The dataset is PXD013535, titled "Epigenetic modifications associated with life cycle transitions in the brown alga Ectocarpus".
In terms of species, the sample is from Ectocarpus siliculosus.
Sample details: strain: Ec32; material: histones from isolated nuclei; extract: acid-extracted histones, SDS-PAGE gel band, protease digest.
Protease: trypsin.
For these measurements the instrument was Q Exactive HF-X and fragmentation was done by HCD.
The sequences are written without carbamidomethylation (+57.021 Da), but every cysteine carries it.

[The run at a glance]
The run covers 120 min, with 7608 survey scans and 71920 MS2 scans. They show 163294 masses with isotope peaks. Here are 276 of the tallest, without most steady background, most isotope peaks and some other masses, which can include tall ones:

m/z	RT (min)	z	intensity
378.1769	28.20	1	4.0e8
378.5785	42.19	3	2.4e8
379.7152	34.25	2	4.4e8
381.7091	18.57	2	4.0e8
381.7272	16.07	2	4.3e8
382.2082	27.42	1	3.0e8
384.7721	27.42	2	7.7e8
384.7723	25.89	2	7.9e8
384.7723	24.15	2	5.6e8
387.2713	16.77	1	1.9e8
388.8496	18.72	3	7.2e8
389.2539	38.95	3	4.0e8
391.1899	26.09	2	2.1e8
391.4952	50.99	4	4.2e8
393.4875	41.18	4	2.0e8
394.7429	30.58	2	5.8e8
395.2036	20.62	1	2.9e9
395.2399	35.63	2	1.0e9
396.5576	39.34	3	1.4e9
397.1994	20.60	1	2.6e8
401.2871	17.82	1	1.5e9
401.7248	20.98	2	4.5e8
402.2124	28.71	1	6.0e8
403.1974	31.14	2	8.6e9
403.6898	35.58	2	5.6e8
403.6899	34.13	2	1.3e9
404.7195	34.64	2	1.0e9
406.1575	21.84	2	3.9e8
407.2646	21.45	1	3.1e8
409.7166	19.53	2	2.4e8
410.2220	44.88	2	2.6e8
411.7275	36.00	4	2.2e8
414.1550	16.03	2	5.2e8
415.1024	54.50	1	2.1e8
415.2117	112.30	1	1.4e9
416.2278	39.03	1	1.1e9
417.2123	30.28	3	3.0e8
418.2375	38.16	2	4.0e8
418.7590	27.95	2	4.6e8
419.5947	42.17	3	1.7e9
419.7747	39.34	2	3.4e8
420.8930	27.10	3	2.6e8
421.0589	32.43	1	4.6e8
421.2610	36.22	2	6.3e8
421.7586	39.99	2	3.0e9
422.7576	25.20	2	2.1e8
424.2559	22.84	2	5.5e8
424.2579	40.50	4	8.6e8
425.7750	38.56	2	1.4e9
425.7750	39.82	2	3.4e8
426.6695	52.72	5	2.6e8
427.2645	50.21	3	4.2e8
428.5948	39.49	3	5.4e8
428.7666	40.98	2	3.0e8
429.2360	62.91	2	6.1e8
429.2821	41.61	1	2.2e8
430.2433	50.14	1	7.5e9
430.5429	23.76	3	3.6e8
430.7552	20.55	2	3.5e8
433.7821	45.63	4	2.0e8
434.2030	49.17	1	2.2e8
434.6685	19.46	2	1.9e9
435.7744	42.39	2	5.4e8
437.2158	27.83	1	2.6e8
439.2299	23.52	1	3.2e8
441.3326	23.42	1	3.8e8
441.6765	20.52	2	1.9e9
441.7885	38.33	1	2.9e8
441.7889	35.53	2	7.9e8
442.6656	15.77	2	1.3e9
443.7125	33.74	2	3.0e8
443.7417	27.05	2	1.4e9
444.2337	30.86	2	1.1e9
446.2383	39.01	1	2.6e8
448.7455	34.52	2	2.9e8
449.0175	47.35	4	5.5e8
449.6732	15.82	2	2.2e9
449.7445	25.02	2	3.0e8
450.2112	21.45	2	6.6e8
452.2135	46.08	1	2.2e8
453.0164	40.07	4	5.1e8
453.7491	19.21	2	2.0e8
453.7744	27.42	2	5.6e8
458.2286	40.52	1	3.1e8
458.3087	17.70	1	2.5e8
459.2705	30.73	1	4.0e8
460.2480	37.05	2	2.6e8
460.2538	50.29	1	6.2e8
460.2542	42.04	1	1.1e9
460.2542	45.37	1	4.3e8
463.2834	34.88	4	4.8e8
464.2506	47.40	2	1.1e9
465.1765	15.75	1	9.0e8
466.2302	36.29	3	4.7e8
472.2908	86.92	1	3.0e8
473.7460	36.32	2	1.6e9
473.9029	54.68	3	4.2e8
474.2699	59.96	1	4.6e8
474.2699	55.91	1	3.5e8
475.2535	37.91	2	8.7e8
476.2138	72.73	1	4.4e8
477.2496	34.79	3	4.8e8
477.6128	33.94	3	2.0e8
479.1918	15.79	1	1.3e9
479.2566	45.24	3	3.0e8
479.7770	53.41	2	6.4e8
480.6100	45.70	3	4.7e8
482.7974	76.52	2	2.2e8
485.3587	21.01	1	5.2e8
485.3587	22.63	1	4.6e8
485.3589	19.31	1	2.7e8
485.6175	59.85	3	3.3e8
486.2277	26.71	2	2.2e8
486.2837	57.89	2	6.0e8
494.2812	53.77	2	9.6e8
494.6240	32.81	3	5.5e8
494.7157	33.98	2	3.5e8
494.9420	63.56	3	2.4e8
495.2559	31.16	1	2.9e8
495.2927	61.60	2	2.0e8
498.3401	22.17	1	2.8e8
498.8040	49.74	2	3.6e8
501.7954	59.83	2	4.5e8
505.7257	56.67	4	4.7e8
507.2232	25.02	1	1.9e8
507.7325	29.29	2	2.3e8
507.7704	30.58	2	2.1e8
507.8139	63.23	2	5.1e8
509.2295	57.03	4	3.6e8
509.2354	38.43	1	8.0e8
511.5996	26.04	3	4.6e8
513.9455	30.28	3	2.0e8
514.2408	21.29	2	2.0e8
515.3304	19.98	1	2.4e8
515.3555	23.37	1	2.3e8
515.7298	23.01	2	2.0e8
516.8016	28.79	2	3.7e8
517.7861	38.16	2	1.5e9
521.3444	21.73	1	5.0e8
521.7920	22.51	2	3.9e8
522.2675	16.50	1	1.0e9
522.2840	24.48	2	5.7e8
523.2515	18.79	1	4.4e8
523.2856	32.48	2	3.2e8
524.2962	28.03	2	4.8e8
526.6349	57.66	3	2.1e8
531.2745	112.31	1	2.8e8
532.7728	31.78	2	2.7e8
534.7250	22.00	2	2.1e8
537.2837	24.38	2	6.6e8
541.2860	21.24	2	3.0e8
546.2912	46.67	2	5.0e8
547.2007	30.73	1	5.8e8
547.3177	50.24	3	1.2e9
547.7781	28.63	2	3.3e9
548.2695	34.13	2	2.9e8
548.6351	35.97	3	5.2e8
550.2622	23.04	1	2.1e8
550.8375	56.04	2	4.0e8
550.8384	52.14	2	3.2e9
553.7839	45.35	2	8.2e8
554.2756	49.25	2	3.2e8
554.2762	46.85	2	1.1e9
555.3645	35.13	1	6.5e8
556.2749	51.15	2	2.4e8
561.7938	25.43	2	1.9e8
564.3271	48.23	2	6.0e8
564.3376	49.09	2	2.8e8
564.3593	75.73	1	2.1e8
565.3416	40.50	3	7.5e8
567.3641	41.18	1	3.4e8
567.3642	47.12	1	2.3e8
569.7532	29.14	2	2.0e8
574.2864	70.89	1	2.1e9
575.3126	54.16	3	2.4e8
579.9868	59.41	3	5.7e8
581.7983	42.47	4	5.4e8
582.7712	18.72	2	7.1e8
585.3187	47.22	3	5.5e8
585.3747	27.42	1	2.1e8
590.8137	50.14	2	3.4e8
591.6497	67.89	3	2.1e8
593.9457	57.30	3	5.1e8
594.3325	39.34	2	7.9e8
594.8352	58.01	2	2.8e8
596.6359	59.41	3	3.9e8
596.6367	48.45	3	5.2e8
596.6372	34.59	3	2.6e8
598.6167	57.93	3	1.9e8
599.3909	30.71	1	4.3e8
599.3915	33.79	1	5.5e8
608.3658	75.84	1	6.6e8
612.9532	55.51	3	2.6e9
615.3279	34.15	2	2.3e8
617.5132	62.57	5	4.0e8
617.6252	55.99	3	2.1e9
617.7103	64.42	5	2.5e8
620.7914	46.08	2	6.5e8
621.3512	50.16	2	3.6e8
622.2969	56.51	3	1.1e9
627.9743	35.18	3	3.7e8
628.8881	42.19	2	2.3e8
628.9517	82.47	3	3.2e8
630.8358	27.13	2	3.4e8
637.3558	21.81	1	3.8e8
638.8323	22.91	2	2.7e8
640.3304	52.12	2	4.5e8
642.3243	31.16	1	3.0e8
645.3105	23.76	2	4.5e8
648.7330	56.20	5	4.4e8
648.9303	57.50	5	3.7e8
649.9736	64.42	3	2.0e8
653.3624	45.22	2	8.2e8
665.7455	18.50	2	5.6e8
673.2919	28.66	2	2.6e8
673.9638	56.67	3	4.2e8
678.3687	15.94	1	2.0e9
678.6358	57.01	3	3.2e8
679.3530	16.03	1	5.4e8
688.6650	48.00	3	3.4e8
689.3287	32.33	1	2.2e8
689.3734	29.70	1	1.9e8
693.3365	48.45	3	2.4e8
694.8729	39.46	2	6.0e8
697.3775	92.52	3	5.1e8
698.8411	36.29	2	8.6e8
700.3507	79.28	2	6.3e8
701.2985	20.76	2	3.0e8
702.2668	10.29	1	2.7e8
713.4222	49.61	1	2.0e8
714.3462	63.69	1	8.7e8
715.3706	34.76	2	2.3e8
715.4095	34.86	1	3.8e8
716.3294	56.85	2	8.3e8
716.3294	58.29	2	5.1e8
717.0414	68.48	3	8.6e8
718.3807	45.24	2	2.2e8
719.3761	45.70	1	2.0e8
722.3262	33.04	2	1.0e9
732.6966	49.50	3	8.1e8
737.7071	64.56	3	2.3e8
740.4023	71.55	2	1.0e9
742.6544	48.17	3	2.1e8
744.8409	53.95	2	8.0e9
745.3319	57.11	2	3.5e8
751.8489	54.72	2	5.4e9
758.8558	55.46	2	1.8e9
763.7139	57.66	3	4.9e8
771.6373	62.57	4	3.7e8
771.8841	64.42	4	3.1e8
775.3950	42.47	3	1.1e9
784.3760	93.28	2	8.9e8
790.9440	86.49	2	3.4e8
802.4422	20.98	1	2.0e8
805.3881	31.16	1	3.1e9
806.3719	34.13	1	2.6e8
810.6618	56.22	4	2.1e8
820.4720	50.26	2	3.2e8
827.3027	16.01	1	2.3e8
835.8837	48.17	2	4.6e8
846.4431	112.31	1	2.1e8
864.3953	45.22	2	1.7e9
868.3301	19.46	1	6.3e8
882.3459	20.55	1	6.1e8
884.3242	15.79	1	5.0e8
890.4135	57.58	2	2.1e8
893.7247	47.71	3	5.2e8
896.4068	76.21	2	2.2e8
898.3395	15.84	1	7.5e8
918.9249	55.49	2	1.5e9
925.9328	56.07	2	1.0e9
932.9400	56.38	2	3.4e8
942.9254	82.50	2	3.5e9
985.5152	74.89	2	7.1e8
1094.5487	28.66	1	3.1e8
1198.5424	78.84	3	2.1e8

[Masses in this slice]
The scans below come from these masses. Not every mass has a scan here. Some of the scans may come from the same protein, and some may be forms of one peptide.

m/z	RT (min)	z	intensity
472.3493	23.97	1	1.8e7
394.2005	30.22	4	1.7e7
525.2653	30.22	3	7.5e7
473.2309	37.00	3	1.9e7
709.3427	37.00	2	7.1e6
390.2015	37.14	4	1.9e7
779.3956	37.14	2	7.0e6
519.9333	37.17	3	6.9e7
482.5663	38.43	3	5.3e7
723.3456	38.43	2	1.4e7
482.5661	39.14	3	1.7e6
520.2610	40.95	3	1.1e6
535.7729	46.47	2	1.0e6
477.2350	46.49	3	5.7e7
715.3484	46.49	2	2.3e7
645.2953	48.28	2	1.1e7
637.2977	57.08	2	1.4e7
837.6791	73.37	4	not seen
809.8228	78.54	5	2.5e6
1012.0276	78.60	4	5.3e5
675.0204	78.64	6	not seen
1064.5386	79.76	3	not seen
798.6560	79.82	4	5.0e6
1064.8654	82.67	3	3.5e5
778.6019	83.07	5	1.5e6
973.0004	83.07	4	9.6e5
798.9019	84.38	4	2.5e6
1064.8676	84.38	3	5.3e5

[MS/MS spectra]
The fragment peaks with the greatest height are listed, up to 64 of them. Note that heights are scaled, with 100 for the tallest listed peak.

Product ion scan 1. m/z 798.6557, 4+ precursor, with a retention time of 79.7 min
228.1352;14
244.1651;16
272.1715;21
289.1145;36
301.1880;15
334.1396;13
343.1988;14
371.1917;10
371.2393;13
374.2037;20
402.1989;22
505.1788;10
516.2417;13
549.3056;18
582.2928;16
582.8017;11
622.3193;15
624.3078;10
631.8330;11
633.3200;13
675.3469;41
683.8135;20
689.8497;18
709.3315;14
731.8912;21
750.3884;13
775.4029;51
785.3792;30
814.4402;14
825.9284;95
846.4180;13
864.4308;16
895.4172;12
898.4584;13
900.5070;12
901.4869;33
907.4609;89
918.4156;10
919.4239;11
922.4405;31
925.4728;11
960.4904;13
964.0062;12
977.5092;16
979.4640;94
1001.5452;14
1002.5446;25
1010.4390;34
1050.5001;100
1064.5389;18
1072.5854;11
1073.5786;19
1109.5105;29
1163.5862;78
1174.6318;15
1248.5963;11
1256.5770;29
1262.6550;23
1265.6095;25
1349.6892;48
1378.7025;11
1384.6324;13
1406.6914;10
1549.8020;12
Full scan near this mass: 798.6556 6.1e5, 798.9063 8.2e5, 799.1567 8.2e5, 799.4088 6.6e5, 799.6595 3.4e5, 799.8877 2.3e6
ID: SSNINGKLSYSNLYTSISVLAGHYASYGPK
Assignment confidence: 99%
Other contenders: none in contention
From: Photosystem II 11 kDa protein (PSB, D8LJ72)
Matched peaks:
228.1352: int(NI)
244.1651: y2
289.1145: b3
301.1880: y3
374.2037: a4
402.1989: b4
516.2417: b5
582.2928: y11(2+)
622.3193: y6
624.3078: b12-18(2+)
631.8330: y12(2+)
633.3200: b12(2+)
675.3469: y13(2+)
689.8497: b13(2+)
731.8912: y14(2+)
775.4029: y15(2+)
785.3792: y7
814.4402: b8
825.9284: y16(2+)
898.4584: y17-18(2+)
901.4869: b9
907.4609: y17(2+)
922.4405: y8
964.0062: y18(2+)
979.4640: y9
1050.5001: y10
1064.5389: b10
1163.5862: y11
1248.5963: b12-17
1262.6550: y12
1265.6095: b12
1349.6892: y13
1378.7025: b13
1549.8020: y15

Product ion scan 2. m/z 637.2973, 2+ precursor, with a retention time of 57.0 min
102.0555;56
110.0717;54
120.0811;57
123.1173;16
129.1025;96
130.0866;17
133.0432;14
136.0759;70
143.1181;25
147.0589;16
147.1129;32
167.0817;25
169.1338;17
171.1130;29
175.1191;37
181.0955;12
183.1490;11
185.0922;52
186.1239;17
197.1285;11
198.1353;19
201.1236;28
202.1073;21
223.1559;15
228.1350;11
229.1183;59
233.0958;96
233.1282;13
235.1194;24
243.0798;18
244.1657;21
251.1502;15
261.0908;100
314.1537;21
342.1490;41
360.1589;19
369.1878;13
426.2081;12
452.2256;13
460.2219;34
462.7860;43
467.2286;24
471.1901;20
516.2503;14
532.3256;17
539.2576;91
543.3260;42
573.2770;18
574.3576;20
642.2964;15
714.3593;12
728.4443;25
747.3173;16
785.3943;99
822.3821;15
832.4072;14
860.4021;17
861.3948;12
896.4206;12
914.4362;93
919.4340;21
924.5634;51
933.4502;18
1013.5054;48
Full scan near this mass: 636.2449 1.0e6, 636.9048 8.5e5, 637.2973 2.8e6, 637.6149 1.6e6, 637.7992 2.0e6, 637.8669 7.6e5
ID: EMVEFVSNYR
Assignment confidence: 99%
Other contenders: none in contention
From: Photosystem II 11 kDa protein (PSB, D8LJ72)
Matched peaks:
102.0555: a1
120.0811: immonium F
136.0759: immonium Y
175.1191: y1
201.1236: int(VE-28)
229.1183: int(VE)
233.0958: a2
243.0798: b2-18
261.0908: b2
342.1490: b3-18
360.1589: b3
452.2256: y3
471.1901: b4-18
539.2576: y4
785.3943: y6
896.4206: y7-18
914.4362: y7
1013.5054: y8

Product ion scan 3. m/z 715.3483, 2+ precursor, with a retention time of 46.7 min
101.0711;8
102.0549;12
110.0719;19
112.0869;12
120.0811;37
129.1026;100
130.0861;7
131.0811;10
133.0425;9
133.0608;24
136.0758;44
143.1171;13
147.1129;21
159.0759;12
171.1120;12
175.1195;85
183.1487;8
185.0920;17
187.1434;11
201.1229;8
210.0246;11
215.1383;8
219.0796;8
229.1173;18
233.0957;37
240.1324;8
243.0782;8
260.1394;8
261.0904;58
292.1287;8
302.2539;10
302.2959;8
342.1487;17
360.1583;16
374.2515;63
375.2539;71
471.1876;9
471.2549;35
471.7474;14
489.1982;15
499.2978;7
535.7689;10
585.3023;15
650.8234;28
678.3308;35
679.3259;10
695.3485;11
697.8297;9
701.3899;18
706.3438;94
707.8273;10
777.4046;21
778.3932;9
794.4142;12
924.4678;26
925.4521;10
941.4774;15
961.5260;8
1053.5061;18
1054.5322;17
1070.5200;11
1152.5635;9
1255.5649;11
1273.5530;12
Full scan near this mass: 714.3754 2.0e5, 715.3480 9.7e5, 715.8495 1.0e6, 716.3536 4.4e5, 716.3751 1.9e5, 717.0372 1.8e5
Compared with scan 2, the neutral mass is about 156.10 Da heavier. Recurring here: scan 2's b2, b3 and y1. Moved by the same mass: that scan's y4 to 695.3485 (y5 here), y6 to 941.4774 (y7 here), y7 to 1070.5200 (y8 here).
ID: EMVEFVSNYRR
Assignment confidence: 99%
Other contenders: none in contention
From: Photosystem II 11 kDa protein (PSB, D8LJ72)
Matched peaks:
102.0549: a1
112.0869: immonium R-17
120.0811: immonium F
136.0758: immonium Y
175.1195: y1
201.1229: int(VE-28)
229.1173: int(VE)
233.0957: a2
243.0782: b2-18
261.0904: b2
342.1487: b3-18
360.1583: b3
471.1876: b4-18
471.2549: y7(2+)
489.1982: b4
535.7689: y8(2+)
585.3023: y9(2+)
650.8234: y10(2+)
678.3308: y5-17
695.3485: y5
706.3438: p-18(2+)
777.4046: y6-17
794.4142: y6
924.4678: y7-17
941.4774: y7
1053.5061: y8-17
1070.5200: y8
1152.5635: y9-17
1255.5649: b10

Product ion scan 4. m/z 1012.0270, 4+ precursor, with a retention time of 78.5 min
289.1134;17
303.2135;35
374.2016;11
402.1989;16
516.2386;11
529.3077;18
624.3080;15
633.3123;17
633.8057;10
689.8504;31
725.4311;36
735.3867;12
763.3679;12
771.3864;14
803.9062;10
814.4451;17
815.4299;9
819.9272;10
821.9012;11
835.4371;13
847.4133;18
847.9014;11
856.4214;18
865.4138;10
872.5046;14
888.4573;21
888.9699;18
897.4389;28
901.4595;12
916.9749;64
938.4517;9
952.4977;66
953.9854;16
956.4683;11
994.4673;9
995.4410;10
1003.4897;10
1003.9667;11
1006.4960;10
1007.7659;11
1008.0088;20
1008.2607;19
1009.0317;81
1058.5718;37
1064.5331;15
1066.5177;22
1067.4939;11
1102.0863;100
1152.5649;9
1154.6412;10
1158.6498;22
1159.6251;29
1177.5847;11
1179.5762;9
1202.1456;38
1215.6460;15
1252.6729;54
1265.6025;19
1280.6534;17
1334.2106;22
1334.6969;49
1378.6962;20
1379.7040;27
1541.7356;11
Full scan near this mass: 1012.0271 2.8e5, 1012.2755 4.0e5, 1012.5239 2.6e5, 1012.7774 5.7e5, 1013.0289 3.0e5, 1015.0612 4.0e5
Compared with scan 1, the neutral mass is about 853.49 Da heavier. The peaks in common include scan 1's b4, b5, b8, b10, b12, b12(2+), b13 and b13(2+). Moved by the same mass, divided by the ion's charge: that scan's y11(2+) to 1009.0317 (y18(2+) here), y12(2+) to 1058.5718 (y19(2+) here), y13(2+) to 1102.0863 (y20(2+) here), y14(2+) to 1158.6498 (y21(2+) here), y15(2+) to 1202.1456 (y22(2+) here).
ID: SSNINGKLSYSNLYTSISVLAGHYASYGPKFPVPEKR
Assignment confidence: 99%
Other contenders: none in contention
From: Photosystem II 11 kDa protein (PSB, D8LJ72)
Matched peaks:
289.1134: b3
303.2135: y2
374.2016: a4
402.1989: b4
516.2386: b5
529.3077: y4
624.3080: b12-18(2+)
633.3123: b12(2+)
689.8504: b13(2+)
725.4311: y6
771.3864: b14(2+)
814.4451: b8
819.9272: y14(2+)
821.9012: b15(2+)
835.4371: y23(3+)
856.4214: b16-18(2+)
865.4138: b16(2+)
872.5046: y7
888.4573: y15(2+)
901.4595: b9
916.9749: y16(2+)
952.4977: y17(2+)
956.4683: b18-18(2+)
1006.4960: b19-17(2+)
1007.7659: p-17(4+)
1008.0088: p-17(4+) iso1
1008.2607: p-17(4+) iso2
1009.0317: y18(2+)
1058.5718: y19(2+)
1064.5331: b10
1102.0863: y20(2+)
1158.6498: y21(2+)
1202.1456: y22(2+)
1252.6729: y23(2+)
1265.6025: b12
1334.2106: y24(2+)
1378.6962: b13
1379.7040: b13 iso1
1541.7356: b14

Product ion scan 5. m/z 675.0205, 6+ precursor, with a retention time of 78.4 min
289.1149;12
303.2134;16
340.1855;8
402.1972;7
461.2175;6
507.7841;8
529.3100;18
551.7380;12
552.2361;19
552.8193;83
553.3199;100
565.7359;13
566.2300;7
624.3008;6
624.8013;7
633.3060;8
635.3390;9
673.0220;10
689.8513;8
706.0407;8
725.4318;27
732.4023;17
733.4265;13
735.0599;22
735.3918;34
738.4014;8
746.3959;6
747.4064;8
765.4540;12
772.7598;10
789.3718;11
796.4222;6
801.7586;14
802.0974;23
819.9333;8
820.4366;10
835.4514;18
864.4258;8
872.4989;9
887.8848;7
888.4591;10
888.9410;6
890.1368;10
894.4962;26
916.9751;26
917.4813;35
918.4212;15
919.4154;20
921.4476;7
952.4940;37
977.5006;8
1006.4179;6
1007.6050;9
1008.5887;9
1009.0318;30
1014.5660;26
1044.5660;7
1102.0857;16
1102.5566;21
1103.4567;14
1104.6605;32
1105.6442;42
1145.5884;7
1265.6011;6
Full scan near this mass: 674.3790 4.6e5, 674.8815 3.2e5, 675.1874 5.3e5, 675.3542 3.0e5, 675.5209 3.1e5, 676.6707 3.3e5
Same neutral mass as scan 4, at another charge and at about the same time. The peaks in common include that scan's y7, y14(2+), y15(2+), y16(2+), y17(2+), y18(2+), y20(2+) and y23(3+).
ID: SSNINGKLSYSNLYTSISVLAGHYASYGPKFPVPEKR
Assignment confidence: 99%
Other contenders: none in contention
From: Photosystem II 11 kDa protein (PSB, D8LJ72)
Matched peaks:
289.1149: b3
303.2134: y2
402.1972: b4
529.3100: y4
624.3008: b12-18(2+)
624.8013: b12-17(2+)
633.3060: b12(2+)
635.3390: y17(3+)
673.0220: y18(3+)
689.8513: b13(2+)
706.0407: y19(3+)
725.4318: y6
735.0599: y20(3+)
735.3918: y20(3+) iso1
738.4014: y13(2+)
772.7598: y21(3+)
796.4222: b8-18
801.7586: y22(3+)
802.0974: y22(3+) iso1
819.9333: y14(2+)
820.4366: y14(2+) iso1
835.4514: y23(3+)
872.4989: y7
888.4591: y15(2+)
916.9751: y16(2+)
917.4813: y16(2+) iso1
952.4940: y17(2+)
1009.0318: y18(2+)
1102.0857: y20(2+)
1265.6011: b12

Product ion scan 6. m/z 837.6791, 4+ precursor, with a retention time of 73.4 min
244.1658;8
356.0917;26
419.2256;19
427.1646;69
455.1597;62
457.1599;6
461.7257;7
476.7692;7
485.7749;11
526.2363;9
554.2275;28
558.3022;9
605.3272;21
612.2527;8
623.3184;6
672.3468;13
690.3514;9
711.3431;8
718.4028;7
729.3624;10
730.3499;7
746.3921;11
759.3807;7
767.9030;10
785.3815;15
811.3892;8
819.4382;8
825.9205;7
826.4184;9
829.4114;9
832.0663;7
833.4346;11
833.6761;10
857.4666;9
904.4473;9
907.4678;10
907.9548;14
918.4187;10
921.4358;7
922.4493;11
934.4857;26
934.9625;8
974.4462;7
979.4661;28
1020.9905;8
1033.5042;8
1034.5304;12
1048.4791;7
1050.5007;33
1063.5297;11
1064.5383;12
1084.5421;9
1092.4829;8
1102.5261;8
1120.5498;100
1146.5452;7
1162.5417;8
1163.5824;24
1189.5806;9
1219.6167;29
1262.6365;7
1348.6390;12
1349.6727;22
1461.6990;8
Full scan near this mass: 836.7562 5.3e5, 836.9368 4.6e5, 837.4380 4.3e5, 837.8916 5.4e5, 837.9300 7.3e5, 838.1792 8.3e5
Against scan 1, the neutral mass is about 156.09 Da heavier. Shared peaks include that scan's y8, y9, y10, y11, y12, y13, y16(2+) and y17(2+). Moved by the same mass, divided by the ion's charge: scan 1's b4 to 558.3022 (b5 here), b5 to 672.3468 (b6 here), b13(2+) to 767.9030 (b14(2+) here).
ID: RSSNINGKLSYSNLYTSISVLAGHYASYGPK
Assignment confidence: 99%
Other contenders: none in contention
From: Photosystem II 11 kDa protein (PSB, D8LJ72)
Matched peaks:
244.1658: y2
461.7257: y8(2+)
476.7692: b9-18(2+)
485.7749: b9(2+)
558.3022: b5
623.3184: y12-17(2+)
672.3468: b6
711.3431: b7-18
729.3624: b7
759.3807: b14-17(2+)
767.9030: b14(2+)
785.3815: y7
825.9205: y16(2+)
826.4184: y16(2+) iso1
833.4346: p-17(4+)
857.4666: b8
907.4678: y17(2+)
922.4493: y8
934.9625: b17-17(2+)
979.4661: y9
1034.5304: b19-18(2+)
1050.5007: y10
1064.5383: y20(2+)
1084.5421: b20-17(2+)
1146.5452: y11-17
1163.5824: y11
1189.5806: y22(2+)
1262.6365: y12
1349.6727: y13

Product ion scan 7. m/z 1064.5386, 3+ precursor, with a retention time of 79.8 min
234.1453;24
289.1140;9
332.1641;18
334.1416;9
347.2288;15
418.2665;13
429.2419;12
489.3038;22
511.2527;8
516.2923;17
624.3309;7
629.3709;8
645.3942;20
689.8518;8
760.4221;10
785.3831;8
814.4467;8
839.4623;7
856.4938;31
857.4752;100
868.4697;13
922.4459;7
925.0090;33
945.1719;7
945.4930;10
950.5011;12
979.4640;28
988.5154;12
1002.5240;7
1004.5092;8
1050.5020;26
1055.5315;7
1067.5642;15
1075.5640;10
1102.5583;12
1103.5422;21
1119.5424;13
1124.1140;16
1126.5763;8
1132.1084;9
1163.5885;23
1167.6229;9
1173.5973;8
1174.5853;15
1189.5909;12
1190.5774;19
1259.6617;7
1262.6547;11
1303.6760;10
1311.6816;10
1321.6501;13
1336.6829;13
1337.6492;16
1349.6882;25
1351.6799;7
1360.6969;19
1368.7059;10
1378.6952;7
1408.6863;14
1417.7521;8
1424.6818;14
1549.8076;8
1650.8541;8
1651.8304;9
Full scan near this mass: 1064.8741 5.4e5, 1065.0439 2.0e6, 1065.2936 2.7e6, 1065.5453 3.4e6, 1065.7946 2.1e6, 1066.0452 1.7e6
The same neutral mass as scan 1, in a different charge state and at about the same time. Recurring here: that scan's y7, y8, y9, y10, y11, y12, y13 and y15.
ID: SSNINGKLSYSNLYTSISVLAGHYASYGPK
Assignment confidence: 90%
Other contenders: none in contention
From: Photosystem II 11 kDa protein (PSB, D8LJ72)
Matched peaks:
289.1140: b3
689.8518: b13(2+)
785.3831: y7
814.4467: b8
922.4459: y8
979.4640: y9
1050.5020: y10
1055.5315: y20-18(2+)
1126.5763: b22-18(2+)
1163.5885: y11
1189.5909: y22(2+)
1262.6547: y12
1349.6882: y13
1360.6969: b13-18
1378.6952: b13
1549.8076: y15
1650.8541: y16

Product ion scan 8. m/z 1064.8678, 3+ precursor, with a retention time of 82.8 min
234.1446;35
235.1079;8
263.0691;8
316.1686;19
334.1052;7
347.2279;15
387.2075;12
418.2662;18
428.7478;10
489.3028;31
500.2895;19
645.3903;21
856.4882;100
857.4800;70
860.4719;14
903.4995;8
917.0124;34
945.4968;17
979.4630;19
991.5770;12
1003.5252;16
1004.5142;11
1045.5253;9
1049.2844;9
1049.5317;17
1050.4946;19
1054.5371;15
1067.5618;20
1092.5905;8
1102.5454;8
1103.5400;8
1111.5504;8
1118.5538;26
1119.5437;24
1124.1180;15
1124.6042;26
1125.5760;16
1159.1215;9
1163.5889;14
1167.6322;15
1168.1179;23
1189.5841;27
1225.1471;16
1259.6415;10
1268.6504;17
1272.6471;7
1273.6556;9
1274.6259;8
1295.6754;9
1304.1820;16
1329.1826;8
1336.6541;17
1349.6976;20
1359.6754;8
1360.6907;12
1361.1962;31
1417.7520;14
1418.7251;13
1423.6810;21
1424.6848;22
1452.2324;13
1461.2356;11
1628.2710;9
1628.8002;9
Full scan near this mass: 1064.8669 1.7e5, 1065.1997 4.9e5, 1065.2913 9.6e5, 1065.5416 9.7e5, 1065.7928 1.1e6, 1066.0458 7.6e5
ID: SSNIN[+0.9840]GKLSYSNLYTSISVLAGHYASYGPK
Assignment confidence: 40%
Other contenders: SSN[+0.9840]INGKLSYSNLYTSISVLAGHYASYGPK - 15%
From: Photosystem II 11 kDa protein (PSB, D8LJ72), if the peptide is right
Matched peaks (first sequence):
979.4630: y9
1050.4946: y10
1163.5889: y11
1189.5841: y22(2+)
1349.6976: y13

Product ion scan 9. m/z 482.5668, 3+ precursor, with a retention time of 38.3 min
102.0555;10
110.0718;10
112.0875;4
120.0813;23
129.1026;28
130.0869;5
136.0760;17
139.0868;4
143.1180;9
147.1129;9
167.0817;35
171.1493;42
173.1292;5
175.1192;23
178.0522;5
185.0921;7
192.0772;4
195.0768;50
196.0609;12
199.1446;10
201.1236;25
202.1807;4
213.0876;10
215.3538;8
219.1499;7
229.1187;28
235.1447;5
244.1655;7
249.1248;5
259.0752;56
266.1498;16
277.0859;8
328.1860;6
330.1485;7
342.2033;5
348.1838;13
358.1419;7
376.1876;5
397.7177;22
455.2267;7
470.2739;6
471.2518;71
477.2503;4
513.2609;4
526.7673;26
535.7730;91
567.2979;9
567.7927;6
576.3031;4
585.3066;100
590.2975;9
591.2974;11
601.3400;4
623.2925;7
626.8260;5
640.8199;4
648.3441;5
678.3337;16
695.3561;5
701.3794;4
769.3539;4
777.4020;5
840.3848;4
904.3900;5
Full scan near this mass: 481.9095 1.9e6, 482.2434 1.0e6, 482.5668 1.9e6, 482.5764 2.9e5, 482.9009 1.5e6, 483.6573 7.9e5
Against scan 3, this peptide measures about 16.00 Da heavier. The peaks in common include that scan's y1, y5, y7(2+), y8(2+) and y9(2+). Moved by the same mass: that scan's b2 to 277.0859.
ID: EM[+15.9949]VEFVSNYRR
Assignment confidence: 99%
Other contenders: none in contention
From: Photosystem II 11 kDa protein (PSB, D8LJ72)
Matched peaks:
102.0555: a1
112.0875: immonium R-17
120.0813: immonium F
136.0760: immonium Y
175.1192: y1
201.1236: int(VE-28)
213.0876: b2-64
229.1187: int(VE)
259.0752: b2-18
277.0859: b2
348.1838: y5(2+)
358.1419: b3-18
376.1876: int(VEF)
397.7177: y6(2+)
471.2518: y7(2+)
526.7673: y8-18(2+)
535.7730: y8(2+)
576.3031: y9-18(2+)
585.3066: y9(2+)
591.2974: y4-17
678.3337: y5-17
695.3561: y5
777.4020: y6-17

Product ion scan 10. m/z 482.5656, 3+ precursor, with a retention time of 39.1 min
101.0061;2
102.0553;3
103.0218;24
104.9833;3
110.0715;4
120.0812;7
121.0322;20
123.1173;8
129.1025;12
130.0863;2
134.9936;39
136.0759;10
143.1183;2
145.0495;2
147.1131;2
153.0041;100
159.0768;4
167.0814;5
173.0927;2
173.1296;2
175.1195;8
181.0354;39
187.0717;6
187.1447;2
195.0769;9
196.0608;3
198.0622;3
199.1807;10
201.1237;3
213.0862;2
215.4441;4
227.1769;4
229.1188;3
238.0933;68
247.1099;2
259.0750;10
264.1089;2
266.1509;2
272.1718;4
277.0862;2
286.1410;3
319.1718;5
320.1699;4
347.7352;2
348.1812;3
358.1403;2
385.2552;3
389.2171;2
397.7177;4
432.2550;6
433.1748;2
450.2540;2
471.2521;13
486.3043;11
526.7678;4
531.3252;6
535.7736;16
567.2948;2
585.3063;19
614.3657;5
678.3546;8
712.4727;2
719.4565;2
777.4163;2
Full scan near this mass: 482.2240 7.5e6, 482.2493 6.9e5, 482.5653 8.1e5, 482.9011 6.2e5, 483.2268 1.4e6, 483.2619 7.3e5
Same precursor as scan 9. Shared peaks include scan 9's b2, y1, y5(2+), y6(2+), y7(2+), y8(2+) and y9(2+).
ID: EM[+15.9949]VEFVSNYRR
Assignment confidence: 99%
Other contenders: none in contention
From: Photosystem II 11 kDa protein (PSB, D8LJ72)
Matched peaks:
102.0553: a1
120.0812: immonium F
136.0759: immonium Y
175.1195: y1
213.0862: b2-64
259.0750: b2-18
277.0862: b2
348.1812: y5(2+)
358.1403: b3-18
397.7177: y6(2+)
471.2521: y7(2+)
526.7678: y8-18(2+)
535.7736: y8(2+)
585.3063: y9(2+)

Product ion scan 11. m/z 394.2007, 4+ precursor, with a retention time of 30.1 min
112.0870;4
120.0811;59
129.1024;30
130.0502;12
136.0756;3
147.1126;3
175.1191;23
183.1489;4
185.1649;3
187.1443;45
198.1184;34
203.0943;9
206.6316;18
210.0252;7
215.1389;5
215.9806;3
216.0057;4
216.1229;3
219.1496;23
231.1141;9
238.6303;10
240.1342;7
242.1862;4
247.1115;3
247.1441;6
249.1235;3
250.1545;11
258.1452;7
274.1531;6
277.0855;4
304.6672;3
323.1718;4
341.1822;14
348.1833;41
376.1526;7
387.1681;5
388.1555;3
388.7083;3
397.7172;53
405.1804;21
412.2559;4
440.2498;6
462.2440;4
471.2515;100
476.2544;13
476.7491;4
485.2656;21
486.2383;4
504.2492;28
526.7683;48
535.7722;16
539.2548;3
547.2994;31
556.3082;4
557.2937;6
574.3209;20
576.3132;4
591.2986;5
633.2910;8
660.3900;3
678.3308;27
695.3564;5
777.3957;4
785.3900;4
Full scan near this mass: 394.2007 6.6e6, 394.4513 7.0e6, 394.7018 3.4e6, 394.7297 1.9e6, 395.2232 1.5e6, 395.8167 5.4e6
Relative to scan 9, the neutral mass is about 128.10 Da heavier. The peaks in common include that scan's y1, y5, y5(2+), y6(2+), y7(2+) and y8(2+). Moved by the same mass: that scan's b2 to 405.1804 (b3 here).
ID: KEM[+15.9949]VEFVSNYRR
Assignment confidence: 99%
Other contenders: none in contention
From: Photosystem II 11 kDa protein (PSB, D8LJ72)
Matched peaks:
112.0870: immonium R-17
120.0811: immonium F
136.0756: immonium Y
175.1191: y1
203.0943: b3(2+)
219.1496: int(FV-28)
240.1342: b2-18
247.1115: int(M[+15.9949]V)
247.1441: int(FV)
258.1452: b2
277.0855: int(EM[+15.9949])
304.6672: y4(2+)
341.1822: b3-64
348.1833: y5(2+)
376.1526: int(EM[+15.9949]V)
387.1681: b3-18
388.1555: b3-17
388.7083: y6-18(2+)
397.7172: y6(2+)
405.1804: b3
440.2498: b4-64
462.2440: y7-18(2+)
471.2515: y7(2+)
476.2544: a4
486.2383: b4-18
504.2492: b4
526.7683: y8-18(2+)
535.7722: y8(2+)
591.2986: y4-17
633.2910: b5
678.3308: y5-17
695.3564: y5
777.3957: y6-17

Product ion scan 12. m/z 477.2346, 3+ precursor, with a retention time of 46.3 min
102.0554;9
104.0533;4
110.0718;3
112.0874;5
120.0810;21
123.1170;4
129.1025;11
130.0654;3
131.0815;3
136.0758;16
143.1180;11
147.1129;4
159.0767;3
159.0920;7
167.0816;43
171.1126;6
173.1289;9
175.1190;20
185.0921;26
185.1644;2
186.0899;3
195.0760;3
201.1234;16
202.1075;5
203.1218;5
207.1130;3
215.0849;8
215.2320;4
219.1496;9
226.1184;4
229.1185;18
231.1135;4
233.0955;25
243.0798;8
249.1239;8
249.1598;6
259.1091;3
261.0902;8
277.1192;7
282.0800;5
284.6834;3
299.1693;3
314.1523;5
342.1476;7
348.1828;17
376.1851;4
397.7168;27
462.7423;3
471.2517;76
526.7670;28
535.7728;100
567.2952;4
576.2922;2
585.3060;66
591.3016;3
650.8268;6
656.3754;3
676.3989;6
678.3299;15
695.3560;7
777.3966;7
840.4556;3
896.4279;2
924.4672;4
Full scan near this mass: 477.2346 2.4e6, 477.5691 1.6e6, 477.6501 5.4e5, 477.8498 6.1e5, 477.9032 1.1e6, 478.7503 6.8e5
Same neutral mass as scan 3, in a different charge state and at about the same time. Shared peaks include that scan's b2, y1, y5, y7(2+), y8(2+), y9(2+) and y10(2+).
ID: EMVEFVSNYRR
Assignment confidence: 99%
Other contenders: none in contention
From: Photosystem II 11 kDa protein (PSB, D8LJ72)
Matched peaks:
102.0554: a1
104.0533: immonium M
112.0874: immonium R-17
120.0810: immonium F
136.0758: immonium Y
175.1190: y1
201.1234: int(VE-28)
229.1185: int(VE)
233.0955: a2
243.0798: b2-18
249.1239: int(EF-28)
259.1091: int(EF-18)
261.0902: b2
277.1192: int(EF)
342.1476: b3-18
348.1828: y5(2+)
376.1851: int(VEF)
397.7168: y6(2+)
462.7423: y7-17(2+)
471.2517: y7(2+)
526.7670: y8-18(2+)
535.7728: y8(2+)
585.3060: y9(2+)
591.3016: y4-17
650.8268: y10(2+)
678.3299: y5-17
695.3560: y5
777.3966: y6-17
924.4672: y7-17

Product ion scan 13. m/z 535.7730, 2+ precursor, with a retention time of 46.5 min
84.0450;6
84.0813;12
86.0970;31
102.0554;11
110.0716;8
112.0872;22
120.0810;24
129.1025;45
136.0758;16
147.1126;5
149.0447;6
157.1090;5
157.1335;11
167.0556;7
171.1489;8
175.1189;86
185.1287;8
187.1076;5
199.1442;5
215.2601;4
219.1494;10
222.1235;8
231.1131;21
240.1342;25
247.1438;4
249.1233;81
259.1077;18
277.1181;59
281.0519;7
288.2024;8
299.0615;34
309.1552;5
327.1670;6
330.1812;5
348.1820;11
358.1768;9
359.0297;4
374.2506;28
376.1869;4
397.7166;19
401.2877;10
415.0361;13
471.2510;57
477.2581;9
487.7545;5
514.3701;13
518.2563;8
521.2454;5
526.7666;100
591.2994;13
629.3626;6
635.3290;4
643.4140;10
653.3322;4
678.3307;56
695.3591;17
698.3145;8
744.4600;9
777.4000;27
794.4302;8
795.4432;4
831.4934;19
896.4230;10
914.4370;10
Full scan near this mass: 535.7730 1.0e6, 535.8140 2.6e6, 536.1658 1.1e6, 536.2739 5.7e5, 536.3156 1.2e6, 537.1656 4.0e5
Relative to scan 12, the neutral mass is about 359.15 Da lighter. The two peak together, so the shorter may have broken off the longer in the ion source. Shared peaks include that scan's y1, y5, y5(2+), y6(2+) and y7(2+).
ID: EFVSNYRR
Assignment confidence: 95%
Other contenders: none in contention
From: Photosystem II 11 kDa protein (PSB, D8LJ72)
Matched peaks:
84.0450: immonium E-18
102.0554: a1
112.0872: immonium R-17
120.0810: immonium F
136.0758: immonium Y
157.1090: y1-18
175.1189: y1
187.1076: int(VS)
219.1494: int(FV-28)
247.1438: int(FV)
249.1233: a2
259.1077: b2-18
277.1181: b2
348.1820: y5(2+)
358.1768: b3-18
376.1869: b3
397.7166: y6(2+)
471.2510: y7(2+)
477.2581: y3-17
521.2454: int(SNYR)
526.7666: p-18(2+)
591.2994: y4-17
678.3307: y5-17
695.3591: y5
777.4000: y6-17
794.4302: y6
896.4230: b7

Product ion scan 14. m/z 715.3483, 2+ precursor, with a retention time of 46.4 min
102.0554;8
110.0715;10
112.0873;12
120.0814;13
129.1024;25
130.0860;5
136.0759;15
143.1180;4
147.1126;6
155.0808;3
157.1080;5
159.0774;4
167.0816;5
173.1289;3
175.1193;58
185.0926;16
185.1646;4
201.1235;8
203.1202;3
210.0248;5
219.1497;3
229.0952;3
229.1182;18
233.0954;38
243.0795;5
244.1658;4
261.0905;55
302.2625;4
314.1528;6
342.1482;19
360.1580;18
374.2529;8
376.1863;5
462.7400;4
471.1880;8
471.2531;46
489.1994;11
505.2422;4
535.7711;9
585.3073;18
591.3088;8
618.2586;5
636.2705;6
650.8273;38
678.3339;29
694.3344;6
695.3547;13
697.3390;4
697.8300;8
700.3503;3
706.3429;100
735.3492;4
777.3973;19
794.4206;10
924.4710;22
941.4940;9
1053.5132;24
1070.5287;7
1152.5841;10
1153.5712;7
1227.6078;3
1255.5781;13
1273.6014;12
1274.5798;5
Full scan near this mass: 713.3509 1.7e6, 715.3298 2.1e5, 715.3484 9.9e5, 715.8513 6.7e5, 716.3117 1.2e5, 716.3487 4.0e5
Same precursor as scan 3 and at about the same time. The peaks in common include that scan's y5, y6, y7, y7(2+), y8, y8(2+), y9(2+) and y10(2+).
ID: EMVEFVSNYRR
Assignment confidence: 99%
Other contenders: none in contention
From: Photosystem II 11 kDa protein (PSB, D8LJ72)
Matched peaks:
102.0554: a1
112.0873: immonium R-17
120.0814: immonium F
136.0759: immonium Y
157.1080: y1-18
175.1193: y1
201.1235: int(VE-28)
229.1182: int(VE)
233.0954: a2
243.0795: b2-18
261.0905: b2
342.1482: b3-18
360.1580: b3
376.1863: int(VEF)
462.7400: y7-17(2+)
471.1880: b4-18
471.2531: y7(2+)
489.1994: b4
535.7711: y8(2+)
585.3073: y9(2+)
591.3088: y4-17
618.2586: b5-18
636.2705: b5
650.8273: y10(2+)
678.3339: y5-17
695.3547: y5
706.3429: p-18(2+)
735.3492: b6
777.3973: y6-17
794.4206: y6
924.4710: y7-17
941.4940: y7
1053.5132: y8-17
1070.5287: y8
1152.5841: y9-17
1255.5781: b10

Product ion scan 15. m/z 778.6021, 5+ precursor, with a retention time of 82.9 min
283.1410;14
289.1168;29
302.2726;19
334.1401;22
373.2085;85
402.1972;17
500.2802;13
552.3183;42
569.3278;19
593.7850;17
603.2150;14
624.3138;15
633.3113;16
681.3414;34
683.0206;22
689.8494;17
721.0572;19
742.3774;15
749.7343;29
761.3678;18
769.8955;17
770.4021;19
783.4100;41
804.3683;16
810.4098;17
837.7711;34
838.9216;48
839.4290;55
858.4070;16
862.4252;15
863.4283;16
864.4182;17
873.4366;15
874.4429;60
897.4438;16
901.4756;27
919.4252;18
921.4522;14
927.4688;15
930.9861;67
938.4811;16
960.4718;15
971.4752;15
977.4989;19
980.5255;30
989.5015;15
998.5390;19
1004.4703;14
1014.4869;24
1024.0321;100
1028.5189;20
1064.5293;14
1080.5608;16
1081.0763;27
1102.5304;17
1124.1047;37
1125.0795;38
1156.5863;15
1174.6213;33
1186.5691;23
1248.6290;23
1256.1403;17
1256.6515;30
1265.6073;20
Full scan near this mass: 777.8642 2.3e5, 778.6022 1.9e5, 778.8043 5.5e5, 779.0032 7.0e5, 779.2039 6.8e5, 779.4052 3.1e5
Compared with scan 4, the neutral mass is about 156.10 Da lighter. Shared peaks include that scan's b3, b4, b9, b10, b12, b12(2+) and b13(2+). Shifted by that mass, divided by the ion's charge: that scan's y4 to 373.2085 (y3 here), y6 to 569.3278 (y5 here), y15(2+) to 810.4098 (y14(2+) here), y16(2+) to 838.9216 (y15(2+) here), y17(2+) to 874.4429 (y16(2+) here).
ID: SSNINGKLSYSNLYTSISVLAGHYASYGPKFPVPEK
Assignment confidence: 90%
Other contenders: none in contention
From: Photosystem II 11 kDa protein (PSB, D8LJ72)
Matched peaks:
289.1168: b3
373.2085: y3
402.1972: b4
569.3278: y5
624.3138: b12-18(2+)
633.3113: b12(2+)
681.3414: b13-17(2+)
683.0206: y19(3+)
689.8494: b13(2+)
749.7343: y21(3+)
783.4100: y22(3+)
810.4098: y14(2+)
837.7711: y23(3+)
838.9216: y15(2+)
839.4290: y15(2+) iso1
874.4429: y16(2+)
901.4756: b9
930.9861: y17(2+)
980.5255: y18(2+)
1024.0321: y19(2+)
1064.5293: b10
1080.5608: y20(2+)
1124.1047: y21(2+)
1174.6213: y22(2+)
1256.1403: y23(2+)
1256.6515: y23(2+) iso1
1265.6073: b12

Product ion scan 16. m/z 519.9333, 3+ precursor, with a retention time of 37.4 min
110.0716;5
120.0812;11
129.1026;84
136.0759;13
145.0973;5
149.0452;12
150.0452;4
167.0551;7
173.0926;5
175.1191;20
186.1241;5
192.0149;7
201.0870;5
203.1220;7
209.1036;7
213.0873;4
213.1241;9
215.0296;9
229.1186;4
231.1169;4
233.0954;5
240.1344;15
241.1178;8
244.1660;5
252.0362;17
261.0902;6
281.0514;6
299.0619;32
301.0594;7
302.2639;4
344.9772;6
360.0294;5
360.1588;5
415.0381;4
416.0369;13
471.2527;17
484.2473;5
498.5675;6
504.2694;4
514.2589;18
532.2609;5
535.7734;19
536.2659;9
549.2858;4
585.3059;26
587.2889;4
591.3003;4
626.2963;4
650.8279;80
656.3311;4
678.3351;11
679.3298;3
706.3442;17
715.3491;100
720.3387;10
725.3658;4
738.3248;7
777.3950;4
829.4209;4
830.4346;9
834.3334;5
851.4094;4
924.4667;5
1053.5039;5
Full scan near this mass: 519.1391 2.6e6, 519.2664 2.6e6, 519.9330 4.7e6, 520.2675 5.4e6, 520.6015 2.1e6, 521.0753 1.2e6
Relative to scan 11, this peptide measures about 16.00 Da lighter. Recurring here: that scan's y1, y7(2+) and y8(2+).
ID: KEMVEFVSNYRR
Assignment confidence: 99%
Other contenders: none in contention
From: Photosystem II 11 kDa protein (PSB, D8LJ72)
Matched peaks:
120.0812: immonium F
136.0759: immonium Y
175.1191: y1
203.1220: int(MV-28)
229.1186: int(VE)
231.1169: int(MV)
233.0954: int(EM-28)
240.1344: b2-18
241.1178: b2-17
261.0902: int(EM)
360.1588: int(EMV)
471.2527: y7(2+)
514.2589: p-17(3+)
535.7734: y8(2+)
585.3059: y9(2+)
591.3003: y4-17
650.8279: y10(2+)
678.3351: y5-17
706.3442: y11-18(2+)
715.3491: y11(2+)
777.3950: y6-17
924.4667: y7-17
1053.5039: y8-17

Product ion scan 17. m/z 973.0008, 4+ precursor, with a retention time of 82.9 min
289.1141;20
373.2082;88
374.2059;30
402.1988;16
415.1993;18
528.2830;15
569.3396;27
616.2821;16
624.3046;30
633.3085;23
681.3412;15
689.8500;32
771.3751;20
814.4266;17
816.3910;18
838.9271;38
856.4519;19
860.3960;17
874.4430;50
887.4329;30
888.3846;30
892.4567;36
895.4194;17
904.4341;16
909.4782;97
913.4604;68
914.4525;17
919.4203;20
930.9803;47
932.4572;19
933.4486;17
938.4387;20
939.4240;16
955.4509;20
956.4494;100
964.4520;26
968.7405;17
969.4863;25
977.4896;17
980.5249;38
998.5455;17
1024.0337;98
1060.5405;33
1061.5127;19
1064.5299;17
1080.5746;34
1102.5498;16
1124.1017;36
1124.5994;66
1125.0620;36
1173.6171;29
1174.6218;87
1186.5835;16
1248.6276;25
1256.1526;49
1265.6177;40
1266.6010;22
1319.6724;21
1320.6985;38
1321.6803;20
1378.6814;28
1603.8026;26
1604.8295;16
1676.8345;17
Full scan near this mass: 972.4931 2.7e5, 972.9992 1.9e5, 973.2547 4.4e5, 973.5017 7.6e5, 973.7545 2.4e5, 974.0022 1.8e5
Same neutral mass as scan 15, in a different charge state and at about the same time. The peaks in common include that scan's y16(2+), y17(2+), y18(2+), y19(2+), y20(2+), y21(2+), y22(2+) and y23(2+).
ID: SSNINGKLSYSNLYTSISVLAGHYASYGPKFPVPEK
Assignment confidence: 90%
Other contenders: none in contention
From: Photosystem II 11 kDa protein (PSB, D8LJ72)
Matched peaks:
289.1141: b3
373.2082: y3
374.2059: a4
402.1988: b4
569.3396: y5
624.3046: b12-18(2+)
633.3085: b12(2+)
681.3412: b13-17(2+)
689.8500: b13(2+)
771.3751: b14(2+)
814.4266: b8
838.9271: y15(2+)
874.4430: y16(2+)
913.4604: y25(3+)
930.9803: y17(2+)
968.7405: p-17(4+)
980.5249: y18(2+)
1024.0337: y19(2+)
1064.5299: b10
1080.5746: y20(2+)
1124.1017: y21(2+)
1124.5994: y21(2+) iso1
1174.6218: y22(2+)
1256.1526: y23(2+)
1265.6177: b12
1378.6814: b13
1676.8345: y15

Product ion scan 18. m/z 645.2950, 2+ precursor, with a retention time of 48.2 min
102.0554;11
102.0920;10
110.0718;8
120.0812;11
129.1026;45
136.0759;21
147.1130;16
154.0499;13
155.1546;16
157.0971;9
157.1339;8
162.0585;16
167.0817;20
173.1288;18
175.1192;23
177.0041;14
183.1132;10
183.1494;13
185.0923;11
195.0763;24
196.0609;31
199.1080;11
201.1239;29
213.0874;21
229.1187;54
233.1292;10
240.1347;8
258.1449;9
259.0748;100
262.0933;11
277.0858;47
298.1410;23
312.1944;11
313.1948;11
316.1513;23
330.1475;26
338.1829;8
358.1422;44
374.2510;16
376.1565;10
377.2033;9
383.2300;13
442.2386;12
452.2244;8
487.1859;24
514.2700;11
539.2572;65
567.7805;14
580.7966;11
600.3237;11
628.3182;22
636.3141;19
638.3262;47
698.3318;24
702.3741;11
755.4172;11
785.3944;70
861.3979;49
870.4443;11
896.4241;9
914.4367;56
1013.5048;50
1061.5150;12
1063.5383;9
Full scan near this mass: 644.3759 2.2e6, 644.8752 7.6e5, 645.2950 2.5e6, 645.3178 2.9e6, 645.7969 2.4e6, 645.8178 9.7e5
Relative to scan 2, the neutral mass is about 16.00 Da heavier. The peaks in common include that scan's y1, y3, y4, y6, y7 and y8. Moved by the same mass: scan 2's b2 to 277.0858, b3 to 376.1565.
ID: EM[+15.9949]VEFVSNYR
Assignment confidence: 99%
Other contenders: none in contention
From: Photosystem II 11 kDa protein (PSB, D8LJ72)
Matched peaks:
102.0554: a1
120.0812: immonium F
136.0759: immonium Y
175.1192: y1
213.0874: b2-64
259.0748: b2-18
277.0858: b2
338.1829: y2
358.1422: b3-18
376.1565: b3
452.2244: y3
487.1859: b4-18
539.2572: y4
638.3262: y5
785.3944: y6
896.4241: y7-18
914.4367: y7
1013.5048: y8
Probable co-eluting peptide: LDSIYGTYTEK (2+), giving y1 147.1130, b2 229.1187, b3 316.1513, y3 377.2033, y6 698.3318, y7 861.3979, y9 1061.5150

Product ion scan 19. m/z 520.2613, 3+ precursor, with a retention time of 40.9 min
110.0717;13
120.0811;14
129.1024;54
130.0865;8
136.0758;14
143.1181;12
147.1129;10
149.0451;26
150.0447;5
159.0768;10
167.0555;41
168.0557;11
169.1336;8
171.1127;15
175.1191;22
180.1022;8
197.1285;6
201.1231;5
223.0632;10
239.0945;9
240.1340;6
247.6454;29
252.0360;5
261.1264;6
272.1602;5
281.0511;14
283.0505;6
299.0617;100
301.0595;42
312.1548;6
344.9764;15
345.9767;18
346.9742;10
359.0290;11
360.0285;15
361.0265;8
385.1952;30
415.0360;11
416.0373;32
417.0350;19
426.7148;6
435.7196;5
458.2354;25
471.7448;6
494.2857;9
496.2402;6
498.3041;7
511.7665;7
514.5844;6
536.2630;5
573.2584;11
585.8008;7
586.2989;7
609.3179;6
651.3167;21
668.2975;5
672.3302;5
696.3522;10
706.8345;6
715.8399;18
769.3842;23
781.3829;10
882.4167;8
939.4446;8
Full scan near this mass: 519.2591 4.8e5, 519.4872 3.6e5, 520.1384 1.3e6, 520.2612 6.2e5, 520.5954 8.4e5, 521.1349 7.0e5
Relative to scan 16, this peptide measures about 0.98 Da heavier. The peaks in common include that scan's y1. Moved by the same mass, divided by the ion's charge: scan 16's y7(2+) to 471.7448, y8(2+) to 536.2630, y9(2+) to 585.8008, y10(2+) to 651.3167, y11(2+) to 715.8399.
ID: KEMVEFVSN[+0.9840]YRR
Assignment confidence: 99%
Other contenders: none in contention
From: Photosystem II 11 kDa protein (PSB, D8LJ72)
Matched peaks:
120.0811: immonium F
136.0758: immonium Y
175.1191: y1
240.1340: b2-18
247.6454: y3(2+)
471.7448: y7(2+)
494.2857: y3
514.5844: p-17(3+)
536.2630: y8(2+)
585.8008: y9(2+)
586.2989: y9(2+) iso1
609.3179: y4
651.3167: y10(2+)
696.3522: y5
706.8345: y11-18(2+)
715.8399: y11(2+)

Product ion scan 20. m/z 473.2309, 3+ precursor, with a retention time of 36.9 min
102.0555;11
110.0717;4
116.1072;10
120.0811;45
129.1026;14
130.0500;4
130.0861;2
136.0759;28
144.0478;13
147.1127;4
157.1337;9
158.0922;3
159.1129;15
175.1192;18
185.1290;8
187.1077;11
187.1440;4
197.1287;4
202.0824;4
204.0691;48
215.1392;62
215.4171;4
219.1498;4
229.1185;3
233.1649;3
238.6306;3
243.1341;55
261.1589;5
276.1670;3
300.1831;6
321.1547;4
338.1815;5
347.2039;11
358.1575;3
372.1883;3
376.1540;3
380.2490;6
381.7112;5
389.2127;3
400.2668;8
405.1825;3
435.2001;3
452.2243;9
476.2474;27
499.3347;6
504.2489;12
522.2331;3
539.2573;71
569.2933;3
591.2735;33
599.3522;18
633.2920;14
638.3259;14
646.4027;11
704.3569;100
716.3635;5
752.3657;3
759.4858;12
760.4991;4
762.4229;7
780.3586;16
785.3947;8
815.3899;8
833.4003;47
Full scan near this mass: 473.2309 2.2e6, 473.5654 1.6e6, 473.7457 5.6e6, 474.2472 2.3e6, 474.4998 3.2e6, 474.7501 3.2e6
Against scan 18, this peptide measures about 128.10 Da heavier. Recurring here: that scan's y1, y2, y3, y4, y5 and y6. Moved by the same mass: that scan's b2 to 405.1825 (b3 here), b3 to 504.2489 (b4 here).
ID: KEM[+15.9949]VEFVSNYR
Assignment confidence: 99%
Other contenders: none in contention
From: Photosystem II 11 kDa protein (PSB, D8LJ72)
Matched peaks:
102.0555: immonium E
120.0811: immonium F
136.0759: immonium Y
158.0922: y1-17
175.1192: y1
321.1547: y2-17
338.1815: y2
376.1540: int(EM[+15.9949]V)
405.1825: b3
435.2001: y3-17
452.2243: y3
504.2489: b4
522.2331: y4-17
539.2573: y4
569.2933: b5-64
633.2920: b5
638.3259: y5
716.3635: b6-64
752.3657: a6
780.3586: b6
785.3947: y6

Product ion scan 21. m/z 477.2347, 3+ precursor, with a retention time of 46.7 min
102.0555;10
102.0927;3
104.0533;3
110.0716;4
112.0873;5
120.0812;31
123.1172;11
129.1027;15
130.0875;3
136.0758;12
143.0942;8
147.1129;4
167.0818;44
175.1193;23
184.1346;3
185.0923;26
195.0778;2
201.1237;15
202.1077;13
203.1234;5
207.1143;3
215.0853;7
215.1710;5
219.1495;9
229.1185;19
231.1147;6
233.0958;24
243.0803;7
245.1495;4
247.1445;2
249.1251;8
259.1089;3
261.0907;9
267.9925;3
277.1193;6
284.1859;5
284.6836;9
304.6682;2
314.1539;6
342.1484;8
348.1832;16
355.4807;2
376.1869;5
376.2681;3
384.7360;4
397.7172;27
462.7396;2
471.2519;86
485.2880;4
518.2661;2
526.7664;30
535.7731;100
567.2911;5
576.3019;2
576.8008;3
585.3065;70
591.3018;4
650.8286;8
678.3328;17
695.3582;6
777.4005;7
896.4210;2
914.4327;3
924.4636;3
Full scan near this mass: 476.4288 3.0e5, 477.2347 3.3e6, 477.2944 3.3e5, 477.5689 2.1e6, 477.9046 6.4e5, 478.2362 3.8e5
The same neutral mass as scan 3, at another charge and at about the same time. Shared peaks include that scan's b2, y1, y5, y7(2+), y8(2+), y9(2+) and y10(2+).
ID: EMVEFVSNYRR
Assignment confidence: 99%
Other contenders: none in contention
From: Photosystem II 11 kDa protein (PSB, D8LJ72)
Matched peaks:
102.0555: a1
104.0533: immonium M
112.0873: immonium R-17
120.0812: immonium F
136.0758: immonium Y
175.1193: y1
201.1237: int(VE-28)
203.1234: int(MV-28)
219.1495: int(FV-28)
229.1185: int(VE)
231.1147: int(MV)
233.0958: a2
243.0803: b2-18
247.1445: int(FV)
249.1251: int(EF-28)
259.1089: int(EF-18)
261.0907: b2
277.1193: int(EF)
304.6682: y4(2+)
342.1484: b3-18
348.1832: y5(2+)
376.1869: int(VEF)
397.7172: y6(2+)
462.7396: y7-17(2+)
471.2519: y7(2+)
526.7664: y8-18(2+)
535.7731: y8(2+)
576.3019: y9-18(2+)
576.8008: y9-18(2+) iso1
585.3065: y9(2+)
591.3018: y4-17
650.8286: y10(2+)
678.3328: y5-17
695.3582: y5
777.4005: y6-17
924.4636: y7-17

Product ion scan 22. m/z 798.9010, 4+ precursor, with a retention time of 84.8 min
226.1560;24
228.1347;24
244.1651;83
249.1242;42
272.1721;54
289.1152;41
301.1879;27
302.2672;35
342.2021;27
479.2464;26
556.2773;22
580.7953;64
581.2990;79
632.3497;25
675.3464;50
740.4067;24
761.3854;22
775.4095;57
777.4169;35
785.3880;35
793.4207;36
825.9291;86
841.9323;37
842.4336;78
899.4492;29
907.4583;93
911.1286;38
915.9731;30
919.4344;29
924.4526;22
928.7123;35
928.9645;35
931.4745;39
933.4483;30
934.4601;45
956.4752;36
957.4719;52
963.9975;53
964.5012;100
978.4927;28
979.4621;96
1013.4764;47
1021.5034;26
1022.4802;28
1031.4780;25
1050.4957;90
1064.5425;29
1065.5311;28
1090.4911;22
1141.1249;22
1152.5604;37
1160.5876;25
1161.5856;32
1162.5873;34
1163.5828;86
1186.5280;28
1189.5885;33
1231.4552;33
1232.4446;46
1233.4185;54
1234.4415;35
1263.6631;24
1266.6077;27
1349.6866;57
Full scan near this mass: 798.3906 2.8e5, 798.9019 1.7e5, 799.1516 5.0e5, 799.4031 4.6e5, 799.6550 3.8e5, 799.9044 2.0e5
Against scan 7, the neutral mass is about 0.98 Da heavier. Recurring here: that scan's b3, y7, y9, y10, y11, y13 and y22(2+).
ID: SSNIN[+0.9840]GKLSYSNLYTSISVLAGHYASYGPK
Assignment confidence: 90%
Other contenders: none in contention
From: Photosystem II 11 kDa protein (PSB, D8LJ72)
Matched peaks:
226.1560: y2-18
244.1651: y2
289.1152: b3
301.1879: y3
675.3464: y13(2+)
775.4095: y15(2+)
785.3880: y7
825.9291: y16(2+)
907.4583: y17(2+)
957.4719: b18-17(2+)
963.9975: y18(2+)
964.5012: y18(2+) iso1
979.4621: y9
1050.4957: y10
1064.5425: y20(2+)
1065.5311: b10
1152.5604: b11
1163.5828: y11
1189.5885: y22(2+)
1266.6077: b12
1349.6866: y13

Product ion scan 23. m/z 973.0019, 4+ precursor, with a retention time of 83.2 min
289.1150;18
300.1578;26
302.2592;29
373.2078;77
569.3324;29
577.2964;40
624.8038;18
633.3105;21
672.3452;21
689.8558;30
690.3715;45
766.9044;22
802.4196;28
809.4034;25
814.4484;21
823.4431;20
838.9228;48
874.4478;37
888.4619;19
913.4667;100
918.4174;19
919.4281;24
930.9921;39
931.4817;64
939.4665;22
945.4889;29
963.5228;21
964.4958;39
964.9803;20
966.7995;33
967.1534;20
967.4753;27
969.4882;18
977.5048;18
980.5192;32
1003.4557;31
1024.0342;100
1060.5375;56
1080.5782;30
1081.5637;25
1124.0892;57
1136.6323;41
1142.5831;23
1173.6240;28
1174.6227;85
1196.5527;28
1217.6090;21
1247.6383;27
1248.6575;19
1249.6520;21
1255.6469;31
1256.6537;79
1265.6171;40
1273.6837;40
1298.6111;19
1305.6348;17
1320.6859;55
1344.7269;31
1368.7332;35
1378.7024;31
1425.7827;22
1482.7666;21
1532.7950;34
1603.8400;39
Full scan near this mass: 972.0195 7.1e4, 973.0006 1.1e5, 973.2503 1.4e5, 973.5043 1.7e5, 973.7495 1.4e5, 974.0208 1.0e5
The same neutral mass as scan 15, at another charge and at about the same time. Recurring here: scan 15's y15(2+), y16(2+), y17(2+), y18(2+), y19(2+), y20(2+), y21(2+) and y22(2+).
ID: SSNINGKLSYSNLYTSISVLAGHYASYGPKFPVPEK
Assignment confidence: 99%
Other contenders: none in contention
From: Photosystem II 11 kDa protein (PSB, D8LJ72)
Matched peaks:
289.1150: b3
373.2078: y3
569.3324: y5
624.8038: b12-17(2+)
633.3105: b12(2+)
689.8558: b13(2+)
814.4484: b8
838.9228: y15(2+)
874.4478: y16(2+)
913.4667: y25(3+)
930.9921: y17(2+)
964.4958: b27(3+)
980.5192: y18(2+)
1024.0342: y19(2+)
1080.5782: y20(2+)
1124.0892: y21(2+)
1174.6227: y22(2+)
1247.6383: y23-17(2+)
1248.6575: y11
1249.6520: y11 iso1
1265.6171: b12
1378.7024: b13
1482.7666: y13

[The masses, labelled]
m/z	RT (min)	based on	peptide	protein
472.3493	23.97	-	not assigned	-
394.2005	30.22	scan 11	KEM[+15.9949]VEFVSNYRR	PSB
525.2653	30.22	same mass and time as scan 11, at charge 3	KEM[+15.9949]VEFVSNYRR	PSB
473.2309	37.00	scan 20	KEM[+15.9949]VEFVSNYR	PSB
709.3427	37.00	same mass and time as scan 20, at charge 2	KEM[+15.9949]VEFVSNYR	PSB
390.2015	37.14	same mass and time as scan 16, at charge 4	KEMVEFVSNYRR	PSB
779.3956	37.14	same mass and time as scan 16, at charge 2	KEMVEFVSNYRR	PSB
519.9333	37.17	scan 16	KEMVEFVSNYRR	PSB
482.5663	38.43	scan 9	EM[+15.9949]VEFVSNYRR	PSB
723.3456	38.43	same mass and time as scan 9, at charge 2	EM[+15.9949]VEFVSNYRR	PSB
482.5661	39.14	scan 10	EM[+15.9949]VEFVSNYRR	PSB
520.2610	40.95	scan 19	KEMVEFVSN[+0.9840]YRR	PSB
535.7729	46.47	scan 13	EFVSNYRR	PSB
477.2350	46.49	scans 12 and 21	EMVEFVSNYRR	PSB
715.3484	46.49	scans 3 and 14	EMVEFVSNYRR	PSB
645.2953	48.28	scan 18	EM[+15.9949]VEFVSNYR	PSB
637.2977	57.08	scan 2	EMVEFVSNYR	PSB
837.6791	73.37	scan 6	RSSNINGKLSYSNLYTSISVLAGHYASYGPK	PSB
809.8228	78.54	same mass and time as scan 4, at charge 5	SSNINGKLSYSNLYTSISVLAGHYASYGPKFPVPEKR	PSB
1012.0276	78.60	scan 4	SSNINGKLSYSNLYTSISVLAGHYASYGPKFPVPEKR	PSB
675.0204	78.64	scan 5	SSNINGKLSYSNLYTSISVLAGHYASYGPKFPVPEKR	PSB
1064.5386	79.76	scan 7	SSNINGKLSYSNLYTSISVLAGHYASYGPK	PSB
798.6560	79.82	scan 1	SSNINGKLSYSNLYTSISVLAGHYASYGPK	PSB
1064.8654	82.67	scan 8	SSNIN[+0.9840]GKLSYSNLYTSISVLAGHYASYGPK (only a guess)	PSB, if the peptide is right
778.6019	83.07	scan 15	SSNINGKLSYSNLYTSISVLAGHYASYGPKFPVPEK	PSB
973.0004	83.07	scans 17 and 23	SSNINGKLSYSNLYTSISVLAGHYASYGPKFPVPEK	PSB
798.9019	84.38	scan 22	SSNIN[+0.9840]GKLSYSNLYTSISVLAGHYASYGPK	PSB
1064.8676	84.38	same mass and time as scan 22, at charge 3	SSNIN[+0.9840]GKLSYSNLYTSISVLAGHYASYGPK	PSB

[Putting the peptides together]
- Scans 1, 2, 3, 4, 5, 6, 7, 9, 10, 11, 12, 13, 14, 15, 16, 17, 18, 19, 20, 21, 22 and 23: 9 peptides of Photosystem II 11 kDa protein (PSB, D8LJ72). These scans cover residues 139-187 of its 206 residues. Scan 8 may belong here too.